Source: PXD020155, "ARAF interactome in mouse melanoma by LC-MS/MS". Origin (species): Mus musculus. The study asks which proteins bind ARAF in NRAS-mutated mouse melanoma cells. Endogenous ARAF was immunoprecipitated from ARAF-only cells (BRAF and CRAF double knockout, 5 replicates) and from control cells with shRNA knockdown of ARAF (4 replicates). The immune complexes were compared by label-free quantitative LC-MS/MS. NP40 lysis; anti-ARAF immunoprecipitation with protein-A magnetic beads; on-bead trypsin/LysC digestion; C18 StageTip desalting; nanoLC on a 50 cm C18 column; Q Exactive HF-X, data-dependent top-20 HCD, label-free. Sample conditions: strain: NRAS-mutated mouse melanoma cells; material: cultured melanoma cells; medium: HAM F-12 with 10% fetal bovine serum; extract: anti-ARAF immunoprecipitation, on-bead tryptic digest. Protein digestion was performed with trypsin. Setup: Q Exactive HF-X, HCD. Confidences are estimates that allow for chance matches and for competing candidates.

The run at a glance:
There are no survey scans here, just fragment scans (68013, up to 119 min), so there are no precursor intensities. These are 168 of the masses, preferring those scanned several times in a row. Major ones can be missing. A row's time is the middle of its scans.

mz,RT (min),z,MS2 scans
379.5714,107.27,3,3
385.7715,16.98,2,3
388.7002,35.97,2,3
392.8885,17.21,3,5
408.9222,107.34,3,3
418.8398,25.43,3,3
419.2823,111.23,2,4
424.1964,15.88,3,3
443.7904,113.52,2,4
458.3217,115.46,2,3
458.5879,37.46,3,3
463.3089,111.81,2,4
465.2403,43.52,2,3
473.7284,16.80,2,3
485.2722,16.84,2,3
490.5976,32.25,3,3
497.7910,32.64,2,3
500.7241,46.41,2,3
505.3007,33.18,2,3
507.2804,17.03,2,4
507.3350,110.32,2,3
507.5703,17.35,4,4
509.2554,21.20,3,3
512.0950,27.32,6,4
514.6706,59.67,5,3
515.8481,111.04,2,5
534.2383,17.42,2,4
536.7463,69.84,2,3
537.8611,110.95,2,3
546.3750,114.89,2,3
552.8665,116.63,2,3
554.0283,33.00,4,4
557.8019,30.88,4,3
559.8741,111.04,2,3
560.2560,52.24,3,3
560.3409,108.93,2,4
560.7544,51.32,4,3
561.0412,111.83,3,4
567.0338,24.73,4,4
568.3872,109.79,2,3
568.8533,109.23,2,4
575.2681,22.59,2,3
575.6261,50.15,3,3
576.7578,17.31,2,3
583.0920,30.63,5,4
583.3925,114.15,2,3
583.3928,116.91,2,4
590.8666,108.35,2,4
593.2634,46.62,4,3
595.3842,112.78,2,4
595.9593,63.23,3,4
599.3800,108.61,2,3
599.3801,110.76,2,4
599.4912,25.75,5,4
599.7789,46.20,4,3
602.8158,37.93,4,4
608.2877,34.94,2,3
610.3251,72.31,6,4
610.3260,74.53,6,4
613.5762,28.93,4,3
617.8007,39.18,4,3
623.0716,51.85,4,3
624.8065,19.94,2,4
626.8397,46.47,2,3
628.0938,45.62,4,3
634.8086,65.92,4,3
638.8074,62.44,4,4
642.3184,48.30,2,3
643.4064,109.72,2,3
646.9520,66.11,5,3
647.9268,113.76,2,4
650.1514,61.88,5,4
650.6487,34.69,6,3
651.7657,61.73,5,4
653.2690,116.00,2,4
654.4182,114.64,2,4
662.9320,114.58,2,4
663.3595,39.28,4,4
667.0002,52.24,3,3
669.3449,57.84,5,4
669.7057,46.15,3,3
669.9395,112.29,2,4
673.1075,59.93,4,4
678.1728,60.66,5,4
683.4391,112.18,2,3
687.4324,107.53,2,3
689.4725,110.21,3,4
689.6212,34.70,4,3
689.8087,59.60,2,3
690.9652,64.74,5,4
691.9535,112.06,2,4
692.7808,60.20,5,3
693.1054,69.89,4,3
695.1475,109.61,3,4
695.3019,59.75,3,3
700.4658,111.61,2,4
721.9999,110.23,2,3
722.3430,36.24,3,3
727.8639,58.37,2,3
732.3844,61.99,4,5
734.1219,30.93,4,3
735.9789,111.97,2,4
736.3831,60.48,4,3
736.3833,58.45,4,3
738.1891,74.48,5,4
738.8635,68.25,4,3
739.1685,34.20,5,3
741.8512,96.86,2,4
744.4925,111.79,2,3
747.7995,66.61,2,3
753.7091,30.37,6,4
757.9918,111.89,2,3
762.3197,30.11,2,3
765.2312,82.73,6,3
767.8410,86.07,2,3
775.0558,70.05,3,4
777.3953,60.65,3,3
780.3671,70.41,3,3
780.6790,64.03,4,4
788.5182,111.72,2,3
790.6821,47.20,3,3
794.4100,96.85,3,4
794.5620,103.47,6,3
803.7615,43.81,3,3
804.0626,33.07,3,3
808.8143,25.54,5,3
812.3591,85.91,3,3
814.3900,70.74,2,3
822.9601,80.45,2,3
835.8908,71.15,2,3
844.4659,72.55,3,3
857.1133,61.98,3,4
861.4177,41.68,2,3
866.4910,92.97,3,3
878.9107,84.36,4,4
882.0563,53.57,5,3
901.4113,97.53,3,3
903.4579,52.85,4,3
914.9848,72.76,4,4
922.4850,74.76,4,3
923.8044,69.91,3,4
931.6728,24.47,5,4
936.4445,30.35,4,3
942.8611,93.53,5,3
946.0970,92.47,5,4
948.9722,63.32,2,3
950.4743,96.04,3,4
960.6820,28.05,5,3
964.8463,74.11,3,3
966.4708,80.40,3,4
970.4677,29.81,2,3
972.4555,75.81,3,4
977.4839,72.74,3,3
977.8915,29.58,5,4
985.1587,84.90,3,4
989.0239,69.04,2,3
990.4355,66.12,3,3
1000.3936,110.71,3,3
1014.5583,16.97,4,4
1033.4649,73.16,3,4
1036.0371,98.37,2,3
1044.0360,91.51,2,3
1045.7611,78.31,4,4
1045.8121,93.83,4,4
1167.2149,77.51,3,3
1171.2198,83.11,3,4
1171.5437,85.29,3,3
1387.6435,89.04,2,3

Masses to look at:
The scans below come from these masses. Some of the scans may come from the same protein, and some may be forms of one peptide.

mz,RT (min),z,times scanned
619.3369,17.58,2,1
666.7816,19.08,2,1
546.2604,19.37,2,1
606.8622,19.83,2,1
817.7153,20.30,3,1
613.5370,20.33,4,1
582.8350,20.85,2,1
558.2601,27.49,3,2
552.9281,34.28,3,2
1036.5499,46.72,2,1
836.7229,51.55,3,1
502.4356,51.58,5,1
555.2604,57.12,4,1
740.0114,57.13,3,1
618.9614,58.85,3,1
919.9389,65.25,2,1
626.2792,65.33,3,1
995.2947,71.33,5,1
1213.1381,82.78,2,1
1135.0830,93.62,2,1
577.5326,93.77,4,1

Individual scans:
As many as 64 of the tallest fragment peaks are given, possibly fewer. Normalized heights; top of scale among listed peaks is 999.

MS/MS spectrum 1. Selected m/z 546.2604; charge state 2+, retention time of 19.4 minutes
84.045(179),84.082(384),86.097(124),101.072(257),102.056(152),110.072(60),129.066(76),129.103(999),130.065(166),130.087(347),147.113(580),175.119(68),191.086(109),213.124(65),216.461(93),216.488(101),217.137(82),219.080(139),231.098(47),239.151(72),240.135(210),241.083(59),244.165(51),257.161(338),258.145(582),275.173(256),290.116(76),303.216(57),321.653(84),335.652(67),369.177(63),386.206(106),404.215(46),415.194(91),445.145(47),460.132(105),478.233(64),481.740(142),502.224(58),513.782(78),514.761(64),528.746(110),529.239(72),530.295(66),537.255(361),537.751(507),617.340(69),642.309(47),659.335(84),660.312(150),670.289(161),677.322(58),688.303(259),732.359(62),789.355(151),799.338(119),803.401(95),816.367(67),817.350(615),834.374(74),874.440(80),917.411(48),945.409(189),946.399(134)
Match: EERSWEQK, 0.99
Protein: Hsp90 co-chaperone Cdc37 (Cdc37, Q61081)
Marked peaks: 147.113 y1+ +K, 275.173 y2+ +Q, 404.215 y3+ +E, 677.322 y5+ +SW, 481.740 y7++ +ER, 415.194 b3+ +EER, 502.224 b4+ +S, 688.303 b5+ +W, 817.350 b6+ +E, 945.409 b7+ +Q, 129.103 y1-H2O+, 130.087 y1-NH3+, 257.161 y2-H2O+, 258.145 y2-NH3+, 386.206 y3-H2O+, 241.083 b2-H2O+, 670.289 b5-H2O+, 335.652 b5-H2O++, 799.338 b6-H2O+, 102.056 a1+, 231.098 a2+, 660.312 a5+, 789.355 a6+, 917.411 a7+, 537.255 precursor-H2O++, 537.751 precursor-NH3++, 84.045 immonium E-H2O, 84.082 immonium K-NH3, 101.072 immonium Q
Looks chimeric with: M(ox)AAADSVQQR, charge 2, m/z 546.76; its peaks: 175.119 y1+, 219.080 b2+, 290.116 b3+, 617.340 y5+, 803.401 y7+, 874.440 y8+

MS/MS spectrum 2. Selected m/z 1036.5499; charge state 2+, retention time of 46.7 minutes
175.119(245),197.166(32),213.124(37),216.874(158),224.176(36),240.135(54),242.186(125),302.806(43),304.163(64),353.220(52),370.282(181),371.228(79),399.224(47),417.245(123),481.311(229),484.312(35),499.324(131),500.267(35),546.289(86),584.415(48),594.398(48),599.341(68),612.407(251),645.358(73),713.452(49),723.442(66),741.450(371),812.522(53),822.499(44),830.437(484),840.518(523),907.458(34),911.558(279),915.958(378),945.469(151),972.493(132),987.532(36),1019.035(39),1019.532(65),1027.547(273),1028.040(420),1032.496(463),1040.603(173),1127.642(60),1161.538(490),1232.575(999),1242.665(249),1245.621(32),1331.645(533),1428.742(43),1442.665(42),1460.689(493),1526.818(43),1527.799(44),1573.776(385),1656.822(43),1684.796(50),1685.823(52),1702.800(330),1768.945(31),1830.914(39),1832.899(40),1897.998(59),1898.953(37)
Match: KLKELEVAESDGQVELER, 0.99
Protein: Hsp90 co-chaperone Cdc37 (Cdc37, Q61081)
Marked peaks: 175.119 y1+ +R, 304.163 y2+ +E, 417.245 y3+ +L, 546.289 y4+ +E, 645.358 y5+ +V, 830.437 y7+ +GQ, 945.469 y8+ +D, 1032.496 y9+ +S, 1161.538 y10+ +E, 1232.575 y11+ +A, 1331.645 y12+ +V, 1460.689 y13+ +E, 1573.776 y14+ +L, 1702.800 y15+ +E, 1830.914 y16+ +K, 915.958 y16++, 972.493 y17++ +L, 242.186 b2+ +KL, 370.282 b3+ +K, 499.324 b4+ +E, 612.407 b5+ +L, 741.450 b6+ +E, 840.518 b7+ +V, 911.558 b8+ +A, 1040.603 b9+ +E, 1127.642 b10+ +S, 1242.665 b11+ +D, 1526.818 b14+ +GQV, 1768.945 b16+ +EL, 1897.998 b17+ +E, 1442.665 y13-H2O+, 1684.796 y15-H2O+, 224.176 b2-H2O+, 481.311 b4-H2O+, 594.398 b5-H2O+, 723.442 b6-H2O+, 822.499 b7-H2O+, 584.415 a5+, 713.452 a6+, 812.522 a7+, 1027.547 precursor-H2O++, 1028.040 precursor-NH3++, 353.220 internal-LKE-H2O, 371.228 internal-LKE, 484.312 internal-LKEL

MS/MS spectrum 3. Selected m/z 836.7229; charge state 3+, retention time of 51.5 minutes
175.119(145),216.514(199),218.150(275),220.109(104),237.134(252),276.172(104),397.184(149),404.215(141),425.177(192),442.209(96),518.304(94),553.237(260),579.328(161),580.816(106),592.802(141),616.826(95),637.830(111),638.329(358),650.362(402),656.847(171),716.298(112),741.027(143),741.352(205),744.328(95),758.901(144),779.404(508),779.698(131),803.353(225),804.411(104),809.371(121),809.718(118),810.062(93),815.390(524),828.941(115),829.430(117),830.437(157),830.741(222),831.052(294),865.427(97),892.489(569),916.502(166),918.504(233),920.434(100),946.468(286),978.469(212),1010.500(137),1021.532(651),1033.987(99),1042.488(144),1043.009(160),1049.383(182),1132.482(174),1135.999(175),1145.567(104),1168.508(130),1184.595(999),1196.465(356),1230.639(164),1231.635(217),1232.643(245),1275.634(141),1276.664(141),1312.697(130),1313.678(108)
Match: TADHQYM(ox)EGFKYELEAFKER, 0.99
Protein: Hsp90 co-chaperone Cdc37 (Cdc37, Q61081)
Marked peaks: 175.119 y1+ +R, 579.328 y4+ +FKE, 650.362 y5+ +A, 779.404 y6+ +E, 892.489 y7+ +L, 1021.532 y8+ +E, 1184.595 y9+ +Y, 592.802 y9++, 1312.697 y10+ +K, 656.847 y10++, 758.901 y12++ +GF, 978.469 y15++ +YM(ox)E, 1042.488 y16++ +Q, 425.177 b4+, 553.237 b5+ +Q, 716.298 b6+ +Y, 1049.383 b9+ +M(ox)EG, 1196.465 b10+ +F, 744.328 b12++ +KY, 946.468 y15-CH4SO++, 1010.500 y16-CH4SO++, 1033.987 y16-NH3++, 397.184 a4+, 815.390 precursor-CH4SO+++, 831.052 precursor-NH3+++, 276.172 internal-FK

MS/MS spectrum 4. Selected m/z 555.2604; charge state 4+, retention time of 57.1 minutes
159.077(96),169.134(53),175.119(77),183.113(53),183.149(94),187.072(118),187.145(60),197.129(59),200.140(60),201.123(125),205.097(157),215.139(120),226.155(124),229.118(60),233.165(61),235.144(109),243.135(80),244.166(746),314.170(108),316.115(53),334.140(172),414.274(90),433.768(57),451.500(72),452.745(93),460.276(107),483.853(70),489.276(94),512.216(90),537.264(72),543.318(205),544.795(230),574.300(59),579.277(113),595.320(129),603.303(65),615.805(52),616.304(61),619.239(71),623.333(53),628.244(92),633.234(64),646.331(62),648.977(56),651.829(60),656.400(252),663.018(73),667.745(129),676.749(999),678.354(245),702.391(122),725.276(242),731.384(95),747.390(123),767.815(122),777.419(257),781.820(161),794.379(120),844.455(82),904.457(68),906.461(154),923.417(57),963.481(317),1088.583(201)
Match: SGEAKEGEEAGPGDPLLEAVPK and a calcium ion in place of two protons (+37.947 Da), position not fixed by the fragments, 0.40
Protein: Hsp90 co-chaperone Cdc37 (Cdc37, Q61081), if the peptide is right
Marked peaks: 244.166 y2+ +PK, 414.274 y4+ +AV, 543.318 y5+ +E, 656.400 y6+ +L, 433.768 y8++ +PL, 615.805 y12++, 648.977 y19+++, 676.749 b14++, 725.276 b15++ +P, 781.820 b16++ +L, 226.155 y2-H2O+, 667.745 b14-H2O++, 314.170 internal-LEA, 316.115 internal-EGE, 616.304 y12++ isotope

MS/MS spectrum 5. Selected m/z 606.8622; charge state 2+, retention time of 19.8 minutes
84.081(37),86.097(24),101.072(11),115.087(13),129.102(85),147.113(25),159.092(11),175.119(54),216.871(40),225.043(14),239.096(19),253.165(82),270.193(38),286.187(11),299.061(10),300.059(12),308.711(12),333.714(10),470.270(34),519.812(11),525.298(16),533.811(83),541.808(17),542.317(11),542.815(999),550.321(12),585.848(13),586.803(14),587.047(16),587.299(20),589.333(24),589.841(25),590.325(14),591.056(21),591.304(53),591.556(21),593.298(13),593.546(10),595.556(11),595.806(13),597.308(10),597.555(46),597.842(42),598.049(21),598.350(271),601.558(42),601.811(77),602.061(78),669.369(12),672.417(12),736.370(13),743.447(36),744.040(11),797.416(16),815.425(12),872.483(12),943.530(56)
Match: LRAEAQQLRK, 0.99
Protein: Hsp90 co-chaperone Cdc37 (Cdc37, Q61081)
Marked peaks: 147.113 y1+ +K, 672.417 y5+, 743.447 y6+ +A, 872.483 y7+ +E, 943.530 y8+ +A, 550.321 y9++ +R, 270.193 b2+ +LR, 470.270 b4+ +AE, 669.369 b6+ +AQ, 797.416 b7+ +Q, 533.811 b9++ +LR, 129.102 y1-H2O+, 286.187 y2-NH3+, 541.808 y9-NH3++, 253.165 b2-NH3+, 525.298 b9-NH3++, 598.350 precursor-NH3++, 84.081 immonium K-NH3, 86.097 immonium L/I, 101.072 immonium Q

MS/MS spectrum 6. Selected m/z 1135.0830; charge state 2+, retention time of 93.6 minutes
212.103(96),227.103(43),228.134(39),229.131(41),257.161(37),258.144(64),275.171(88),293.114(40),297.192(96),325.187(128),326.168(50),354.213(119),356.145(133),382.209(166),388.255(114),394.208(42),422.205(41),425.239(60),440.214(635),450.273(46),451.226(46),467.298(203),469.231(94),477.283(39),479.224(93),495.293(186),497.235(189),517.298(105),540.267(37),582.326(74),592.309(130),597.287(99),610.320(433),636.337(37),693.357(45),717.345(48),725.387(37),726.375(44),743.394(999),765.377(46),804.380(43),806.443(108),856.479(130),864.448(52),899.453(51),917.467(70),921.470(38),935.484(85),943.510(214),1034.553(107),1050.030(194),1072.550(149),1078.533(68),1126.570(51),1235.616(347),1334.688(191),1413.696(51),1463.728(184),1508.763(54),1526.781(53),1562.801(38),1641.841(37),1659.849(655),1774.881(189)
Match: LGPGGLDPVEVYESLPEELQK, 0.99
Protein: Hsp90 co-chaperone Cdc37 (Cdc37, Q61081)
Marked peaks: 275.171 y2+ +QK, 388.255 y3+ +L, 517.298 y4+ +E, 743.394 y6+ +PE, 856.479 y7+ +L, 943.510 y8+ +S, 1072.550 y9+ +E, 1235.616 y10+ +Y, 1334.688 y11+ +V, 1463.728 y12+ +E, 1562.801 y13+ +V, 1659.849 y14+ +P, 1774.881 y15+ +D, 1050.030 y19++, 1078.533 y20++ +G, 325.187 b4+, 382.209 b5+ +G, 495.293 b6+ +L, 610.320 b7+ +D, 806.443 b9+ +PV, 935.484 b10+ +E, 1034.553 b11+ +V, 1413.696 b14+ +YES, 1526.781 b15+ +L, 257.161 y2-H2O+, 258.144 y2-NH3+, 725.387 y6-H2O+, 1641.841 y14-H2O+, 477.283 b6-H2O+, 592.309 b7-H2O+, 917.467 b10-H2O+, 1508.763 b15-H2O+, 297.192 a4+, 354.213 a5+, 467.298 a6+, 582.326 a7+, 1126.570 precursor-NH3++, 212.103 internal-GPG, 227.103 internal-PE, 228.134 internal-GGL, 293.114 internal-YE, 356.145 internal-PEE, 425.239 internal-LDPV, 440.214 internal-PGGLD, 469.231 internal-LPEE, 597.287 internal-PEELQ, 717.345 internal-PVEVYE

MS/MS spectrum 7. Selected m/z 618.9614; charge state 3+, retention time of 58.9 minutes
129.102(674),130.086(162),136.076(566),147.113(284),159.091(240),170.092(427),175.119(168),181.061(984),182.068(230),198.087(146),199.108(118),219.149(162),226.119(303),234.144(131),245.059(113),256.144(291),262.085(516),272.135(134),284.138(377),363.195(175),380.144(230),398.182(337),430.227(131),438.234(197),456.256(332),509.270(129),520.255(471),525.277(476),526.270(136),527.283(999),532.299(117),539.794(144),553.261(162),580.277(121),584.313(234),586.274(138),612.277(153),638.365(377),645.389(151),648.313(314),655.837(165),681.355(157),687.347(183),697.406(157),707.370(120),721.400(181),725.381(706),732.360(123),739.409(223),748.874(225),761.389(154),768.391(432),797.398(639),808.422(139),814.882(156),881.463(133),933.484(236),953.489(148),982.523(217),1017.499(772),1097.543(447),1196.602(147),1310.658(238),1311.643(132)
Match: NM(ox)PWNVDTLSKDGFSK, 0.99
Protein: Hsp90 co-chaperone Cdc37 (Cdc37, Q61081)
Marked peaks: 147.113 y1+ +K, 234.144 y2+ +S, 438.234 y4+ +GF, 553.261 y5+ +D, 681.355 y6+ +K, 768.391 y7+ +S, 881.463 y8+ +L, 982.523 y9+ +T, 1097.543 y10+ +D, 1310.658 y12+ +NV, 655.837 y12++, 748.874 y13++ +W, 797.398 y14++ +P, 262.085 b2+ +NM(ox), 129.102 y1-H2O+, 130.086 y1-NH3+, 198.087 b2-CH4SO+, 245.059 b2-NH3+, 398.182 internal-PWN, 612.277 internal-PWNVD, 159.091 immonium W
Looks chimeric with: RDPGVITYDLPTPPGEK, charge 3, m/z 618.99; its peaks: 272.135 b2+, 430.227 y4+, 525.277 b5+, 527.283 y5+, 638.365 b6+, 725.381 y7+, 739.409 b7+, 953.489 y9+, 1017.499 b9+

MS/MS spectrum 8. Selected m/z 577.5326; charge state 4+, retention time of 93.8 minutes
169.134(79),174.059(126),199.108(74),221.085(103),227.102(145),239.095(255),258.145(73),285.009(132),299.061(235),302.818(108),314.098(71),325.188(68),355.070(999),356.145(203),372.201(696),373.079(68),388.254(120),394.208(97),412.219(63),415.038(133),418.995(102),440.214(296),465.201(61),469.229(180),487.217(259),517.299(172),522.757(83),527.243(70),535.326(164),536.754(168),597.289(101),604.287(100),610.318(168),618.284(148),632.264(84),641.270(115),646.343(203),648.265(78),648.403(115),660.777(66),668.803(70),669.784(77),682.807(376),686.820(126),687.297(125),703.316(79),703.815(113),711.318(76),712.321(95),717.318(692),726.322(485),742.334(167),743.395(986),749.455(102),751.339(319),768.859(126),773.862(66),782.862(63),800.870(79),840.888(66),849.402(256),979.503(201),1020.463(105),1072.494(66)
Against scan 6, the neutral mass is about 37.95 Da heavier. Shared peaks include scan 6's b4+, b7+, y3+, y4+ and y6+. Moved by the same mass: that scan's b11+ to 1072.494.
Match: LGPGGLDPVEVYESLPEELQK and a calcium ion in place of two protons (+37.947 Da), position not fixed by the fragments, 0.90
Protein: Hsp90 co-chaperone Cdc37 (Cdc37, Q61081)
Marked peaks: 388.254 y3+ +LQK, 517.299 y4+ +E, 646.343 y5+ +E, 743.395 y6+ +P, 372.201 y6++, 751.339 y12++, 800.870 y13++ +V, 849.402 y14++ +P, 1020.463 y18++, 325.188 b4+, 610.318 b7+ +GLD, 1072.494 b11+, 258.145 y2-NH3+, 742.334 y12-H2O++, 840.888 y14-NH3++, 356.145 internal-PEE, 440.214 internal-PGGLD, 469.229 internal-LPEE, 597.289 internal-PEELQ

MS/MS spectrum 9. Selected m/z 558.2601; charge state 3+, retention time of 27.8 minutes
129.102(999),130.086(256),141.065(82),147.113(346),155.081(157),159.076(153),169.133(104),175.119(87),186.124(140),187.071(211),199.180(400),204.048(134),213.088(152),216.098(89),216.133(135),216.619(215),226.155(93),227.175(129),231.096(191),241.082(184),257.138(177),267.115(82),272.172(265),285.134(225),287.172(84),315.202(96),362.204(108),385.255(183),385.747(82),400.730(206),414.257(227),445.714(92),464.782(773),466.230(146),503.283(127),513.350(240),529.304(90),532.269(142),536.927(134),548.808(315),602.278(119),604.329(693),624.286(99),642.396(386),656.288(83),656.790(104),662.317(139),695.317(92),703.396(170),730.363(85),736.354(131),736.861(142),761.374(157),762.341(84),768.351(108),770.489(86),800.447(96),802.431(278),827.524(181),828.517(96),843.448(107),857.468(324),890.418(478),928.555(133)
Match: HFGM(ox)LHRWDDSQK, 0.90
Protein: Hsp90 co-chaperone Cdc37 (Cdc37, Q61081)
Marked peaks: 147.113 y1+ +K, 362.204 y3+ +SQ, 768.351 y12++, 285.134 b2+ +HF, 602.278 b5+ +GM(ox)L, 656.288 b10++, 129.102 y1-H2O+, 130.086 y1-NH3+, 736.354 y12-CH4SO++, 257.138 a2+, 536.927 precursor-CH4SO+++, 656.790 b10++ isotope, 736.861 y12-CH4SO++ isotope
Looks chimeric with: EEGPVTEQVK, charge 2, m/z 558.28; its peaks: 503.283 y4+, 604.329 y5+, 703.396 y6+, 800.447 y7+, 857.468 y8+

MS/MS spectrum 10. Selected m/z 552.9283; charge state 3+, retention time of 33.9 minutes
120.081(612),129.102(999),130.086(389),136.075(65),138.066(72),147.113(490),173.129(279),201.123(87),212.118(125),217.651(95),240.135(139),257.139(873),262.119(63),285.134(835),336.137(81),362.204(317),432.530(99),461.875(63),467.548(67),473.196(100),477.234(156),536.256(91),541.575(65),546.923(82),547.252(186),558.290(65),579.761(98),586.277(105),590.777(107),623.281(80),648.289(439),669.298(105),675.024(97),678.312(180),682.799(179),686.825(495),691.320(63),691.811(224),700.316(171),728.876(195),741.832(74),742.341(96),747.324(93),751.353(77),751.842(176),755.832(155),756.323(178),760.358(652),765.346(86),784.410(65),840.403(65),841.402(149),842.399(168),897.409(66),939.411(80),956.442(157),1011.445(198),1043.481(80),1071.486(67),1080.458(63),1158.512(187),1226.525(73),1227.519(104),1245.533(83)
Against scan 9, this peptide measures about 16.00 Da lighter. Recurring here: scan 9's b2+, y1+ and y3+. Shifted by that mass, divided by the ion's charge: that scan's b5+ to 586.277, b10++ to 648.289, y12++ to 760.358.
Match: HFGMLHRWDDSQK, 0.99
Protein: Hsp90 co-chaperone Cdc37 (Cdc37, Q61081)
Marked peaks: 147.113 y1+ +K, 362.204 y3+ +SQ, 477.234 y4+ +D, 1071.486 y8+, 536.256 y8++, 686.825 y11++ +GML, 760.358 y12++ +F, 285.134 b2+ +HF, 473.196 b4+ +GM, 586.277 b5+ +L, 590.777 b9++, 648.289 b10++ +D, 691.811 b11++ +S, 755.832 b12++ +Q, 129.102 y1-H2O+, 130.086 y1-NH3+, 678.312 y11-NH3++, 751.353 y12-H2O++, 751.842 y12-NH3++, 682.799 b11-H2O++, 747.324 b12-NH3++, 257.139 a2+, 546.923 precursor-H2O+++, 547.252 precursor-NH3+++, 336.137 internal-FGM, 120.081 immonium F

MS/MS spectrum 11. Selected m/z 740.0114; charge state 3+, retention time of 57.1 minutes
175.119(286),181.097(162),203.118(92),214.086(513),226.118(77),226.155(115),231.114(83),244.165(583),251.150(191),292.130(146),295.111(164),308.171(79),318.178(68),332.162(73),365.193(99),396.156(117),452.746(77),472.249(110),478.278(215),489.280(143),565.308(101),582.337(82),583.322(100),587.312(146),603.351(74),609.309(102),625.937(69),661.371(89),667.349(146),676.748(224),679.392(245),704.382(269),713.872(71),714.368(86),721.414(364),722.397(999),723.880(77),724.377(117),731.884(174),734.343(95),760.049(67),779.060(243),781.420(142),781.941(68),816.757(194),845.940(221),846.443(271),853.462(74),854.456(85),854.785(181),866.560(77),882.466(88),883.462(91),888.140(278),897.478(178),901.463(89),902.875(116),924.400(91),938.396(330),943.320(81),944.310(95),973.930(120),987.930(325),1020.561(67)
Match: no confident match

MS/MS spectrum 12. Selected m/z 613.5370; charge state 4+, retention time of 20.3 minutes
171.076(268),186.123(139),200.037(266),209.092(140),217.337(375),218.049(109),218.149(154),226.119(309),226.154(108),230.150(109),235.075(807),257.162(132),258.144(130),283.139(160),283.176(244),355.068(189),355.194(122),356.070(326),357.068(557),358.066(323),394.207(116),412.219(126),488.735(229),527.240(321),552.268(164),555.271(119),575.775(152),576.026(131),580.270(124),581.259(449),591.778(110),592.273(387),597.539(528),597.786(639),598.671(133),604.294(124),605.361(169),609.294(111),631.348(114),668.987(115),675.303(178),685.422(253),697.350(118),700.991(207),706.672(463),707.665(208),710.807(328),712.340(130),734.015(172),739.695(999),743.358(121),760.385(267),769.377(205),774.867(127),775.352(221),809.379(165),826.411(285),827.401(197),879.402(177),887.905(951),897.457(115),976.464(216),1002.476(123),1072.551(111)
Match: SM(ox)VNTKPEKAEEDSEEAREQK, 0.99
Protein: Hsp90 co-chaperone Cdc37 (Cdc37, Q61081)
Marked peaks: 631.348 y5+, 760.385 y6+ +E, 976.464 y8+ +SE, 488.735 y8++, 675.303 y11++ +EED, 710.807 y12++ +A, 774.867 y13++ +K, 887.905 y15++ +PE, 592.273 y15+++, 1002.476 y17++ +TK, 706.672 y18+++ +N, 739.695 y19+++ +V, 591.778 y20++++ +M(ox), 235.075 b2+ +SM(ox), 257.162 y2-H2O+, 258.144 y2-NH3+, 743.358 y6-NH3+, 879.402 y15-NH3++, 171.076 b2-CH4SO+, 597.539 precursor-CH4SO++++, 355.194 internal-KPE, 597.786 precursor-CH4SO++++ isotope

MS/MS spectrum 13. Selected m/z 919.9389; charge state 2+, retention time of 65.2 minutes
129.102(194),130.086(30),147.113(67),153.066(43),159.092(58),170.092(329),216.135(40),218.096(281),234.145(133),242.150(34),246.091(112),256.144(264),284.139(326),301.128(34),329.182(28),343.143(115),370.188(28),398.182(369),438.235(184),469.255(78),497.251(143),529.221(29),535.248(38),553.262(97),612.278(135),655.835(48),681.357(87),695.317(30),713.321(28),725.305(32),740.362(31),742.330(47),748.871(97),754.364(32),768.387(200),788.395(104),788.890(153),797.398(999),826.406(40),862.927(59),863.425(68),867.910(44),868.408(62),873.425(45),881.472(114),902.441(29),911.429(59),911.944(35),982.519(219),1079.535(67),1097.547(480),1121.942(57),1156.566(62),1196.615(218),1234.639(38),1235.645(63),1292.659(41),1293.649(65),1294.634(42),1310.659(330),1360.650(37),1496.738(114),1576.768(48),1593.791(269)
Compared with scan 7, the neutral mass is about 16.00 Da lighter. Shared peaks include that scan's y7+, y8+, y9+, y10+, y12+, y12++, y13++ and y14++. Shifted by that mass: that scan's b2+ to 246.091.
Match: NMPWNVDTLSKDGFSK, 0.99
Protein: Hsp90 co-chaperone Cdc37 (Cdc37, Q61081)
Marked peaks: 147.113 y1+ +K, 234.145 y2+ +S, 438.235 y4+ +GF, 553.262 y5+ +D, 681.357 y6+ +K, 768.387 y7+ +S, 881.472 y8+ +L, 982.519 y9+ +T, 1097.547 y10+ +D, 1196.615 y11+ +V, 1310.659 y12+ +N, 655.835 y12++, 1496.738 y13+ +W, 748.871 y13++, 1593.791 y14+ +P, 797.398 y14++, 862.927 y15++ +M, 246.091 b2+ +NM, 343.143 b3+ +P, 529.221 b4+ +W, 742.330 b6+ +NV, 129.102 y1-H2O+, 130.086 y1-NH3+, 216.135 y2-H2O+, 535.248 y5-H2O+, 1079.535 y10-H2O+, 740.362 y13-NH3++, 1576.768 y14-NH3+, 788.395 y14-H2O++, 788.890 y14-NH3++, 725.305 b6-NH3+, 218.096 a2+, 911.429 precursor-NH3++, 256.144 internal-PW-CO, 284.139 internal-PW, 301.128 internal-WN, 398.182 internal-PWN, 497.251 internal-PWNV, 612.278 internal-PWNVD, 713.321 internal-PWNVDT, 159.092 immonium W, 863.425 y15++ isotope

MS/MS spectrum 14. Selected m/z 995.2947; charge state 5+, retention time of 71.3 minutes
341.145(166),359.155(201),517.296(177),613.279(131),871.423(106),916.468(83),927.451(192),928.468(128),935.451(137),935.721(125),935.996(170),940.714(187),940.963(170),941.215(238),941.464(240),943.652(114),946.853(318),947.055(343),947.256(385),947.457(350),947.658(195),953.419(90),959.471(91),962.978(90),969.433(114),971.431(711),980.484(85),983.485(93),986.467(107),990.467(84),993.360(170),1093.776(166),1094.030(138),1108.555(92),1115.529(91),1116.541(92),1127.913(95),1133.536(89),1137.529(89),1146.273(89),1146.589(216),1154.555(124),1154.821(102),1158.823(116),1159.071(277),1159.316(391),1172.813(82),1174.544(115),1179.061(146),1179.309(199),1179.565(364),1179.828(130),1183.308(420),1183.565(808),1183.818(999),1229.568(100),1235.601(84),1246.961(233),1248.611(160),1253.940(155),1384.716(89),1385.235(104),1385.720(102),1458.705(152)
Match: none found

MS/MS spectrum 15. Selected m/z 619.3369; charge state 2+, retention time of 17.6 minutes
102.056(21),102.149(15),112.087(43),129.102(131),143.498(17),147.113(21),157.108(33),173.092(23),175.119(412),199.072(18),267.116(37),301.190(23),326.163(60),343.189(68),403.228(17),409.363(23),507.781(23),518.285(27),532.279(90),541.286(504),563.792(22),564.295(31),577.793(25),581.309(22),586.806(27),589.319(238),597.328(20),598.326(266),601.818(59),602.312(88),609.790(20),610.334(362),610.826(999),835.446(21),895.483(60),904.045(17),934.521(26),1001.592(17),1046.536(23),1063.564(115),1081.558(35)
Match: WRHQARVER, 0.85
Protein: Hsp90 co-chaperone Cdc37 (Cdc37, Q61081)
Marked peaks: 175.119 y1+ +R, 403.228 y3+ +VE, 895.483 y7+, 343.189 b2+ +WR, 835.446 b6+, 934.521 b7+ +V, 1063.564 b8+ +E, 532.279 b8++, 157.108 y1-H2O+, 326.163 b2-NH3+, 1046.536 b8-NH3+, 610.334 precursor-H2O++, 610.826 precursor-NH3++, 102.056 immonium E, 112.087 immonium R-NH3

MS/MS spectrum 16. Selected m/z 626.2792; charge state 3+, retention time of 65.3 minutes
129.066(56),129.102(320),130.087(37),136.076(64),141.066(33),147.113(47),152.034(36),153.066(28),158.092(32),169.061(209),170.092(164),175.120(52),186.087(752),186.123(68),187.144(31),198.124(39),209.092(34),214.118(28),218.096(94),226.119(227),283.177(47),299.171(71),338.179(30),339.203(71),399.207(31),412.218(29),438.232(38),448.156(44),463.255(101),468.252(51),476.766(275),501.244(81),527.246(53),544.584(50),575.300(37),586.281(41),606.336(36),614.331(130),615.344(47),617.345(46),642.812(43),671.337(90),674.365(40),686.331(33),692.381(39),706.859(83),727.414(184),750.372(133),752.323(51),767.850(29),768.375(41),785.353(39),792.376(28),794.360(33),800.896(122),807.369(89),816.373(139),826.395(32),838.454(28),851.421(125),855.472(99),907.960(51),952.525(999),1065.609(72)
Match: NMPWNVDTLSKDGFSK with a calcium ion in place of two protons (+37.947 Da) (unlocalised), 0.40
Protein: Hsp90 co-chaperone Cdc37 (Cdc37, Q61081), if the peptide is right
Marked peaks: 147.113 y1+ +K, 438.232 y4+ +GFS, 768.375 y7+ +SKD, 767.850 y13++, 816.373 y14++ +P, 544.584 y14+++, 129.102 y1-H2O+, 130.087 y1-NH3+, 750.372 y7-H2O+, 807.369 y14-H2O++, 218.096 a2+

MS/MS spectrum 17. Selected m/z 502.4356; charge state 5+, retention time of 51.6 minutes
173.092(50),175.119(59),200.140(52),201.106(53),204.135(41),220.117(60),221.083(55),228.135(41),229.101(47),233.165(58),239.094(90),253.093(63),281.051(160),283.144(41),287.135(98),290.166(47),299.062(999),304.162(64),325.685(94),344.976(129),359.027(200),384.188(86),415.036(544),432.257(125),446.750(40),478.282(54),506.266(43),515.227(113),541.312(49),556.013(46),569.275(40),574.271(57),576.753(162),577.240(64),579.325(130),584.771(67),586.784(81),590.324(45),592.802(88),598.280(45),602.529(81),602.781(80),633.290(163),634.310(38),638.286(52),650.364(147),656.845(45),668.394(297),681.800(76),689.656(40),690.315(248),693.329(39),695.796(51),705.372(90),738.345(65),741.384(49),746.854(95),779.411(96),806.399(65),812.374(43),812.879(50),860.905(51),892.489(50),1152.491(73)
Same neutral mass as scan 3, in a different charge state and at about the same time. Shared peaks include scan 3's y1+, y4+, y5+, y6+, y7+, y9++ and y10++.
Match: TADHQYM(ox)EGFKYELEAFKER, 0.99
Protein: Hsp90 co-chaperone Cdc37 (Cdc37, Q61081)
Marked peaks: 175.119 y1+ +R, 304.162 y2+ +E, 432.257 y3+ +K, 579.325 y4+ +F, 290.166 y4++, 650.364 y5+ +A, 325.685 y5++, 779.411 y6+ +E, 892.489 y7+ +L, 446.750 y7++, 592.802 y9++ +YE, 656.845 y10++ +K, 506.266 y12+++ +GF, 173.092 b2+ +TA, 287.135 y2-NH3+

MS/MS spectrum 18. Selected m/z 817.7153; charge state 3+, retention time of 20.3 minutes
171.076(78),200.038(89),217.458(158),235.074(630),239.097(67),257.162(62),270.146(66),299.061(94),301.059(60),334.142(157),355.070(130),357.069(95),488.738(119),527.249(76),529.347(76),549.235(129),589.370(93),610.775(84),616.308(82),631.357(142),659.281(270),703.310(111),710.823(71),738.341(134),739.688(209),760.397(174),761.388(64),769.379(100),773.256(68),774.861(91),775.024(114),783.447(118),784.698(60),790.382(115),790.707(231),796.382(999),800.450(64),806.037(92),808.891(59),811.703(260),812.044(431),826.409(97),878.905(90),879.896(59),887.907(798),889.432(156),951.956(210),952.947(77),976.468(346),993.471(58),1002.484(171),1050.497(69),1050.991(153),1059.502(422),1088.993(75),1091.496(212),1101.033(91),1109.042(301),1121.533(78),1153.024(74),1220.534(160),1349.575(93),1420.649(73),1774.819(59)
The same neutral mass as scan 12, in a different charge state and at about the same time. Shared peaks include that scan's y5+, y6+, y8+, y8++, y12++, y13++, y15++ and y17++.
Match: SM(ox)VNTKPEKAEEDSEEAREQK, 0.99
Protein: Hsp90 co-chaperone Cdc37 (Cdc37, Q61081)
Marked peaks: 631.357 y5+, 760.397 y6+ +E, 889.432 y7+ +E, 976.468 y8+ +S, 488.738 y8++, 1091.496 y9+ +D, 1220.534 y10+ +E, 610.775 y10++, 1349.575 y11+ +E, 710.823 y12++ +A, 774.861 y13++ +K, 1774.819 y15+ +PE, 887.907 y15++, 951.956 y16++ +K, 1002.484 y17++ +T, 1059.502 y18++ +N, 1109.042 y19++ +V, 235.074 b2+ +SM(ox), 334.142 b3+ +V, 549.235 b5+ +NT, 616.308 b11++, 738.341 b13++ +ED, 1088.993 b19++, 1153.024 b20++ +Q, 257.162 y2-H2O+, 878.905 y15-H2O++, 993.471 y17-H2O++, 1050.497 y18-H2O++, 1050.991 y18-NH3++, 171.076 b2-CH4SO+, 270.146 b3-CH4SO+, 796.382 precursor-CH4SO+++, 811.703 precursor-H2O+++, 812.044 precursor-NH3+++

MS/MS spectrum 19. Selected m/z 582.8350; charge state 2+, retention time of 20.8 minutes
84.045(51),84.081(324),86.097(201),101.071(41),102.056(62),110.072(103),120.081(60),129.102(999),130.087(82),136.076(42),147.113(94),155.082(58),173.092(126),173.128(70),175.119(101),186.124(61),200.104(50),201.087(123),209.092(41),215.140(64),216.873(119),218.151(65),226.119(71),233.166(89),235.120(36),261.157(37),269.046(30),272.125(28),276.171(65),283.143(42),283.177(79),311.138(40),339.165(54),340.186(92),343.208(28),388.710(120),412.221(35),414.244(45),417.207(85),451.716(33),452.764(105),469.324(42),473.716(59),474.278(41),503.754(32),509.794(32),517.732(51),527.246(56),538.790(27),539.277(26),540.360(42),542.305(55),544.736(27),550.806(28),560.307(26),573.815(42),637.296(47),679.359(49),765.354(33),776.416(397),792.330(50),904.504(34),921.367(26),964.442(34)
Match: LFKPHQAPAR, 0.99
Protein: Eukaryotic translation initiation factor 3 subunit H (Eif3h, Q91WK2)
Marked peaks: 175.119 y1+ +R, 343.208 y3+ +PA, 414.244 y4+ +A, 542.305 y5+ +Q, 679.359 y6+ +H, 340.186 y6++, 776.416 y7+ +P, 388.710 y7++, 904.504 y8+ +K, 452.764 y8++, 261.157 b2+ +LF, 233.166 a2+, 84.045 immonium Q-NH3, 84.081 immonium K-NH3, 86.097 immonium L/I, 101.071 immonium Q, 110.072 immonium H, 120.081 immonium F

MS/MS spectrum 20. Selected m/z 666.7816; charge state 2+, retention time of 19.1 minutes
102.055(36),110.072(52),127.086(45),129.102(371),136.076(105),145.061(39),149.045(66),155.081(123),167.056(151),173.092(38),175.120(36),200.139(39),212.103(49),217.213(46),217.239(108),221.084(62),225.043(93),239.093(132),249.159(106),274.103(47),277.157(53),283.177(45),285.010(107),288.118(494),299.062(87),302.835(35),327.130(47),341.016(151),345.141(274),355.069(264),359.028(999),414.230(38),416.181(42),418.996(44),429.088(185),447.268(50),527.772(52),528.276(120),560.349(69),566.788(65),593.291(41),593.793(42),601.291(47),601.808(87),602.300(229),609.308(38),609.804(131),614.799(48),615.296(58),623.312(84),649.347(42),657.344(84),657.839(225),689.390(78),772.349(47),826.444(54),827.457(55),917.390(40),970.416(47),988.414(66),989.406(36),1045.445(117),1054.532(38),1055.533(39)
Match: SGEAKEGEEAGPGD, 0.65
Protein: Hsp90 co-chaperone Cdc37 (Cdc37, Q61081), if the peptide is right
Marked peaks: 288.118 y3+ +PGD, 416.181 y5+ +AG, 145.061 b2+ +SG, 274.103 b3+ +E, 345.141 b4+ +A, 917.390 b9+, 988.414 b10+ +A, 1045.445 b11+ +G, 327.130 b4-H2O+, 970.416 b10-H2O+, 102.055 immonium E

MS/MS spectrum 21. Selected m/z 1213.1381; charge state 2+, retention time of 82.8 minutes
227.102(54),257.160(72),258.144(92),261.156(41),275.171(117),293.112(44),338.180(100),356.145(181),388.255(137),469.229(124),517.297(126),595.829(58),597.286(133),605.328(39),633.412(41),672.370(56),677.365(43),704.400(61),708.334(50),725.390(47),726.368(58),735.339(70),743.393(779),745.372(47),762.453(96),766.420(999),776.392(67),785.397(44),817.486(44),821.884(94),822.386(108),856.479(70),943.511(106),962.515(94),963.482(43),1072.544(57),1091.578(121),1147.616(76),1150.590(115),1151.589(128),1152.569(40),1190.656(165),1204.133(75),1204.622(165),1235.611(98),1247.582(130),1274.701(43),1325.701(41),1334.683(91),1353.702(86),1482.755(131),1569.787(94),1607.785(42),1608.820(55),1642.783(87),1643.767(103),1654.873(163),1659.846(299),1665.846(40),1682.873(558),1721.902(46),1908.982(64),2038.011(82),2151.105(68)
Against scan 6, the neutral mass is about 156.11 Da heavier. The peaks in common include scan 6's y4+, y6+, y7+, y8+, y9+, y10+, y11+ and y14+. Shifted by that mass: that scan's b7+ to 766.420 (b8+ here), b10+ to 1091.578 (b11+ here), b11+ to 1190.656 (b12+ here), b14+ to 1569.787 (b15+ here), b15+ to 1682.873 (b16+ here).
Match: RLGPGGLDPVEVYESLPEELQK, 0.90
Protein: Hsp90 co-chaperone Cdc37 (Cdc37, Q61081)
Marked peaks: 275.171 y2+ +QK, 388.255 y3+ +L, 517.297 y4+ +E, 743.393 y6+ +PE, 856.479 y7+ +L, 943.511 y8+ +S, 1072.544 y9+ +E, 1235.611 y10+ +Y, 1334.683 y11+ +V, 1659.846 y14+ +PVE, 766.420 b8+, 1091.578 b11+ +PVE, 1190.656 b12+ +V, 595.829 b12++, 1353.702 b13+ +Y, 677.365 b13++, 1482.755 b14+ +E, 1569.787 b15+ +S, 785.397 b15++, 1682.873 b16+ +L, 1908.982 b18+ +PE, 2038.011 b19+ +E, 2151.105 b20+ +L, 257.160 y2-H2O+, 258.144 y2-NH3+, 726.368 y6-NH3+, 776.392 b15-H2O++, 1665.846 b16-NH3+, 1654.873 a16+, 1204.133 precursor-H2O++, 1204.622 precursor-NH3++, 227.102 internal-PE, 293.112 internal-YE, 356.145 internal-PEE, 469.229 internal-LPEE, 597.286 internal-PEELQ

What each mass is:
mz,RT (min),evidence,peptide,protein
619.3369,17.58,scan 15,WRHQARVER,Cdc37
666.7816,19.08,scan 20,SGEAKEGEEAGPGD (uncertain),"Cdc37, if the peptide is right"
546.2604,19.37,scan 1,EERSWEQK,Cdc37
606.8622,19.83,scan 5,LRAEAQQLRK,Cdc37
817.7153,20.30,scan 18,SM(ox)VNTKPEKAEEDSEEAREQK,Cdc37
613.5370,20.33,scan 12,SM(ox)VNTKPEKAEEDSEEAREQK,Cdc37
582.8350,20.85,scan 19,LFKPHQAPAR,Eif3h
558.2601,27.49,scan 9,HFGM(ox)LHRWDDSQK,Cdc37
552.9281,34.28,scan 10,HFGMLHRWDDSQK,Cdc37
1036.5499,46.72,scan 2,KLKELEVAESDGQVELER,Cdc37
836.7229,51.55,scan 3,TADHQYM(ox)EGFKYELEAFKER,Cdc37
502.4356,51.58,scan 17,TADHQYM(ox)EGFKYELEAFKER,Cdc37
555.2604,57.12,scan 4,SGEAKEGEEAGPGDPLLEAVPK + a calcium ion in place of two protons (+37.947 Da) (site open) (only a guess),"Cdc37, if the peptide is right"
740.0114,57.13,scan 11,unlabelled,-
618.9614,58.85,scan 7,NM(ox)PWNVDTLSKDGFSK,Cdc37
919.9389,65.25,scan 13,NMPWNVDTLSKDGFSK,Cdc37
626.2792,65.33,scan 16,NMPWNVDTLSKDGFSK with a calcium ion in place of two protons (+37.947 Da) (unlocalised) (only a guess),"Cdc37, if the peptide is right"
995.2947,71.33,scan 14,unlabelled,-
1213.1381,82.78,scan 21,RLGPGGLDPVEVYESLPEELQK,Cdc37
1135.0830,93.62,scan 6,LGPGGLDPVEVYESLPEELQK,Cdc37
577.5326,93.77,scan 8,"LGPGGLDPVEVYESLPEELQK and a calcium ion in place of two protons (+37.947 Da), position not fixed by the fragments",Cdc37

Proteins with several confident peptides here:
- Scans 1, 2, 3, 5, 6, 7, 8, 9, 10, 12, 13, 15, 17, 18 and 21: 10 peptides of Hsp90 co-chaperone Cdc37 (Cdc37, Q61081). These scans cover residues 31-39, 67-102, 112-148, 162-174, 244-263 and 287-308 of its 379 residues. Scans 4, 16 and 20 may belong here too.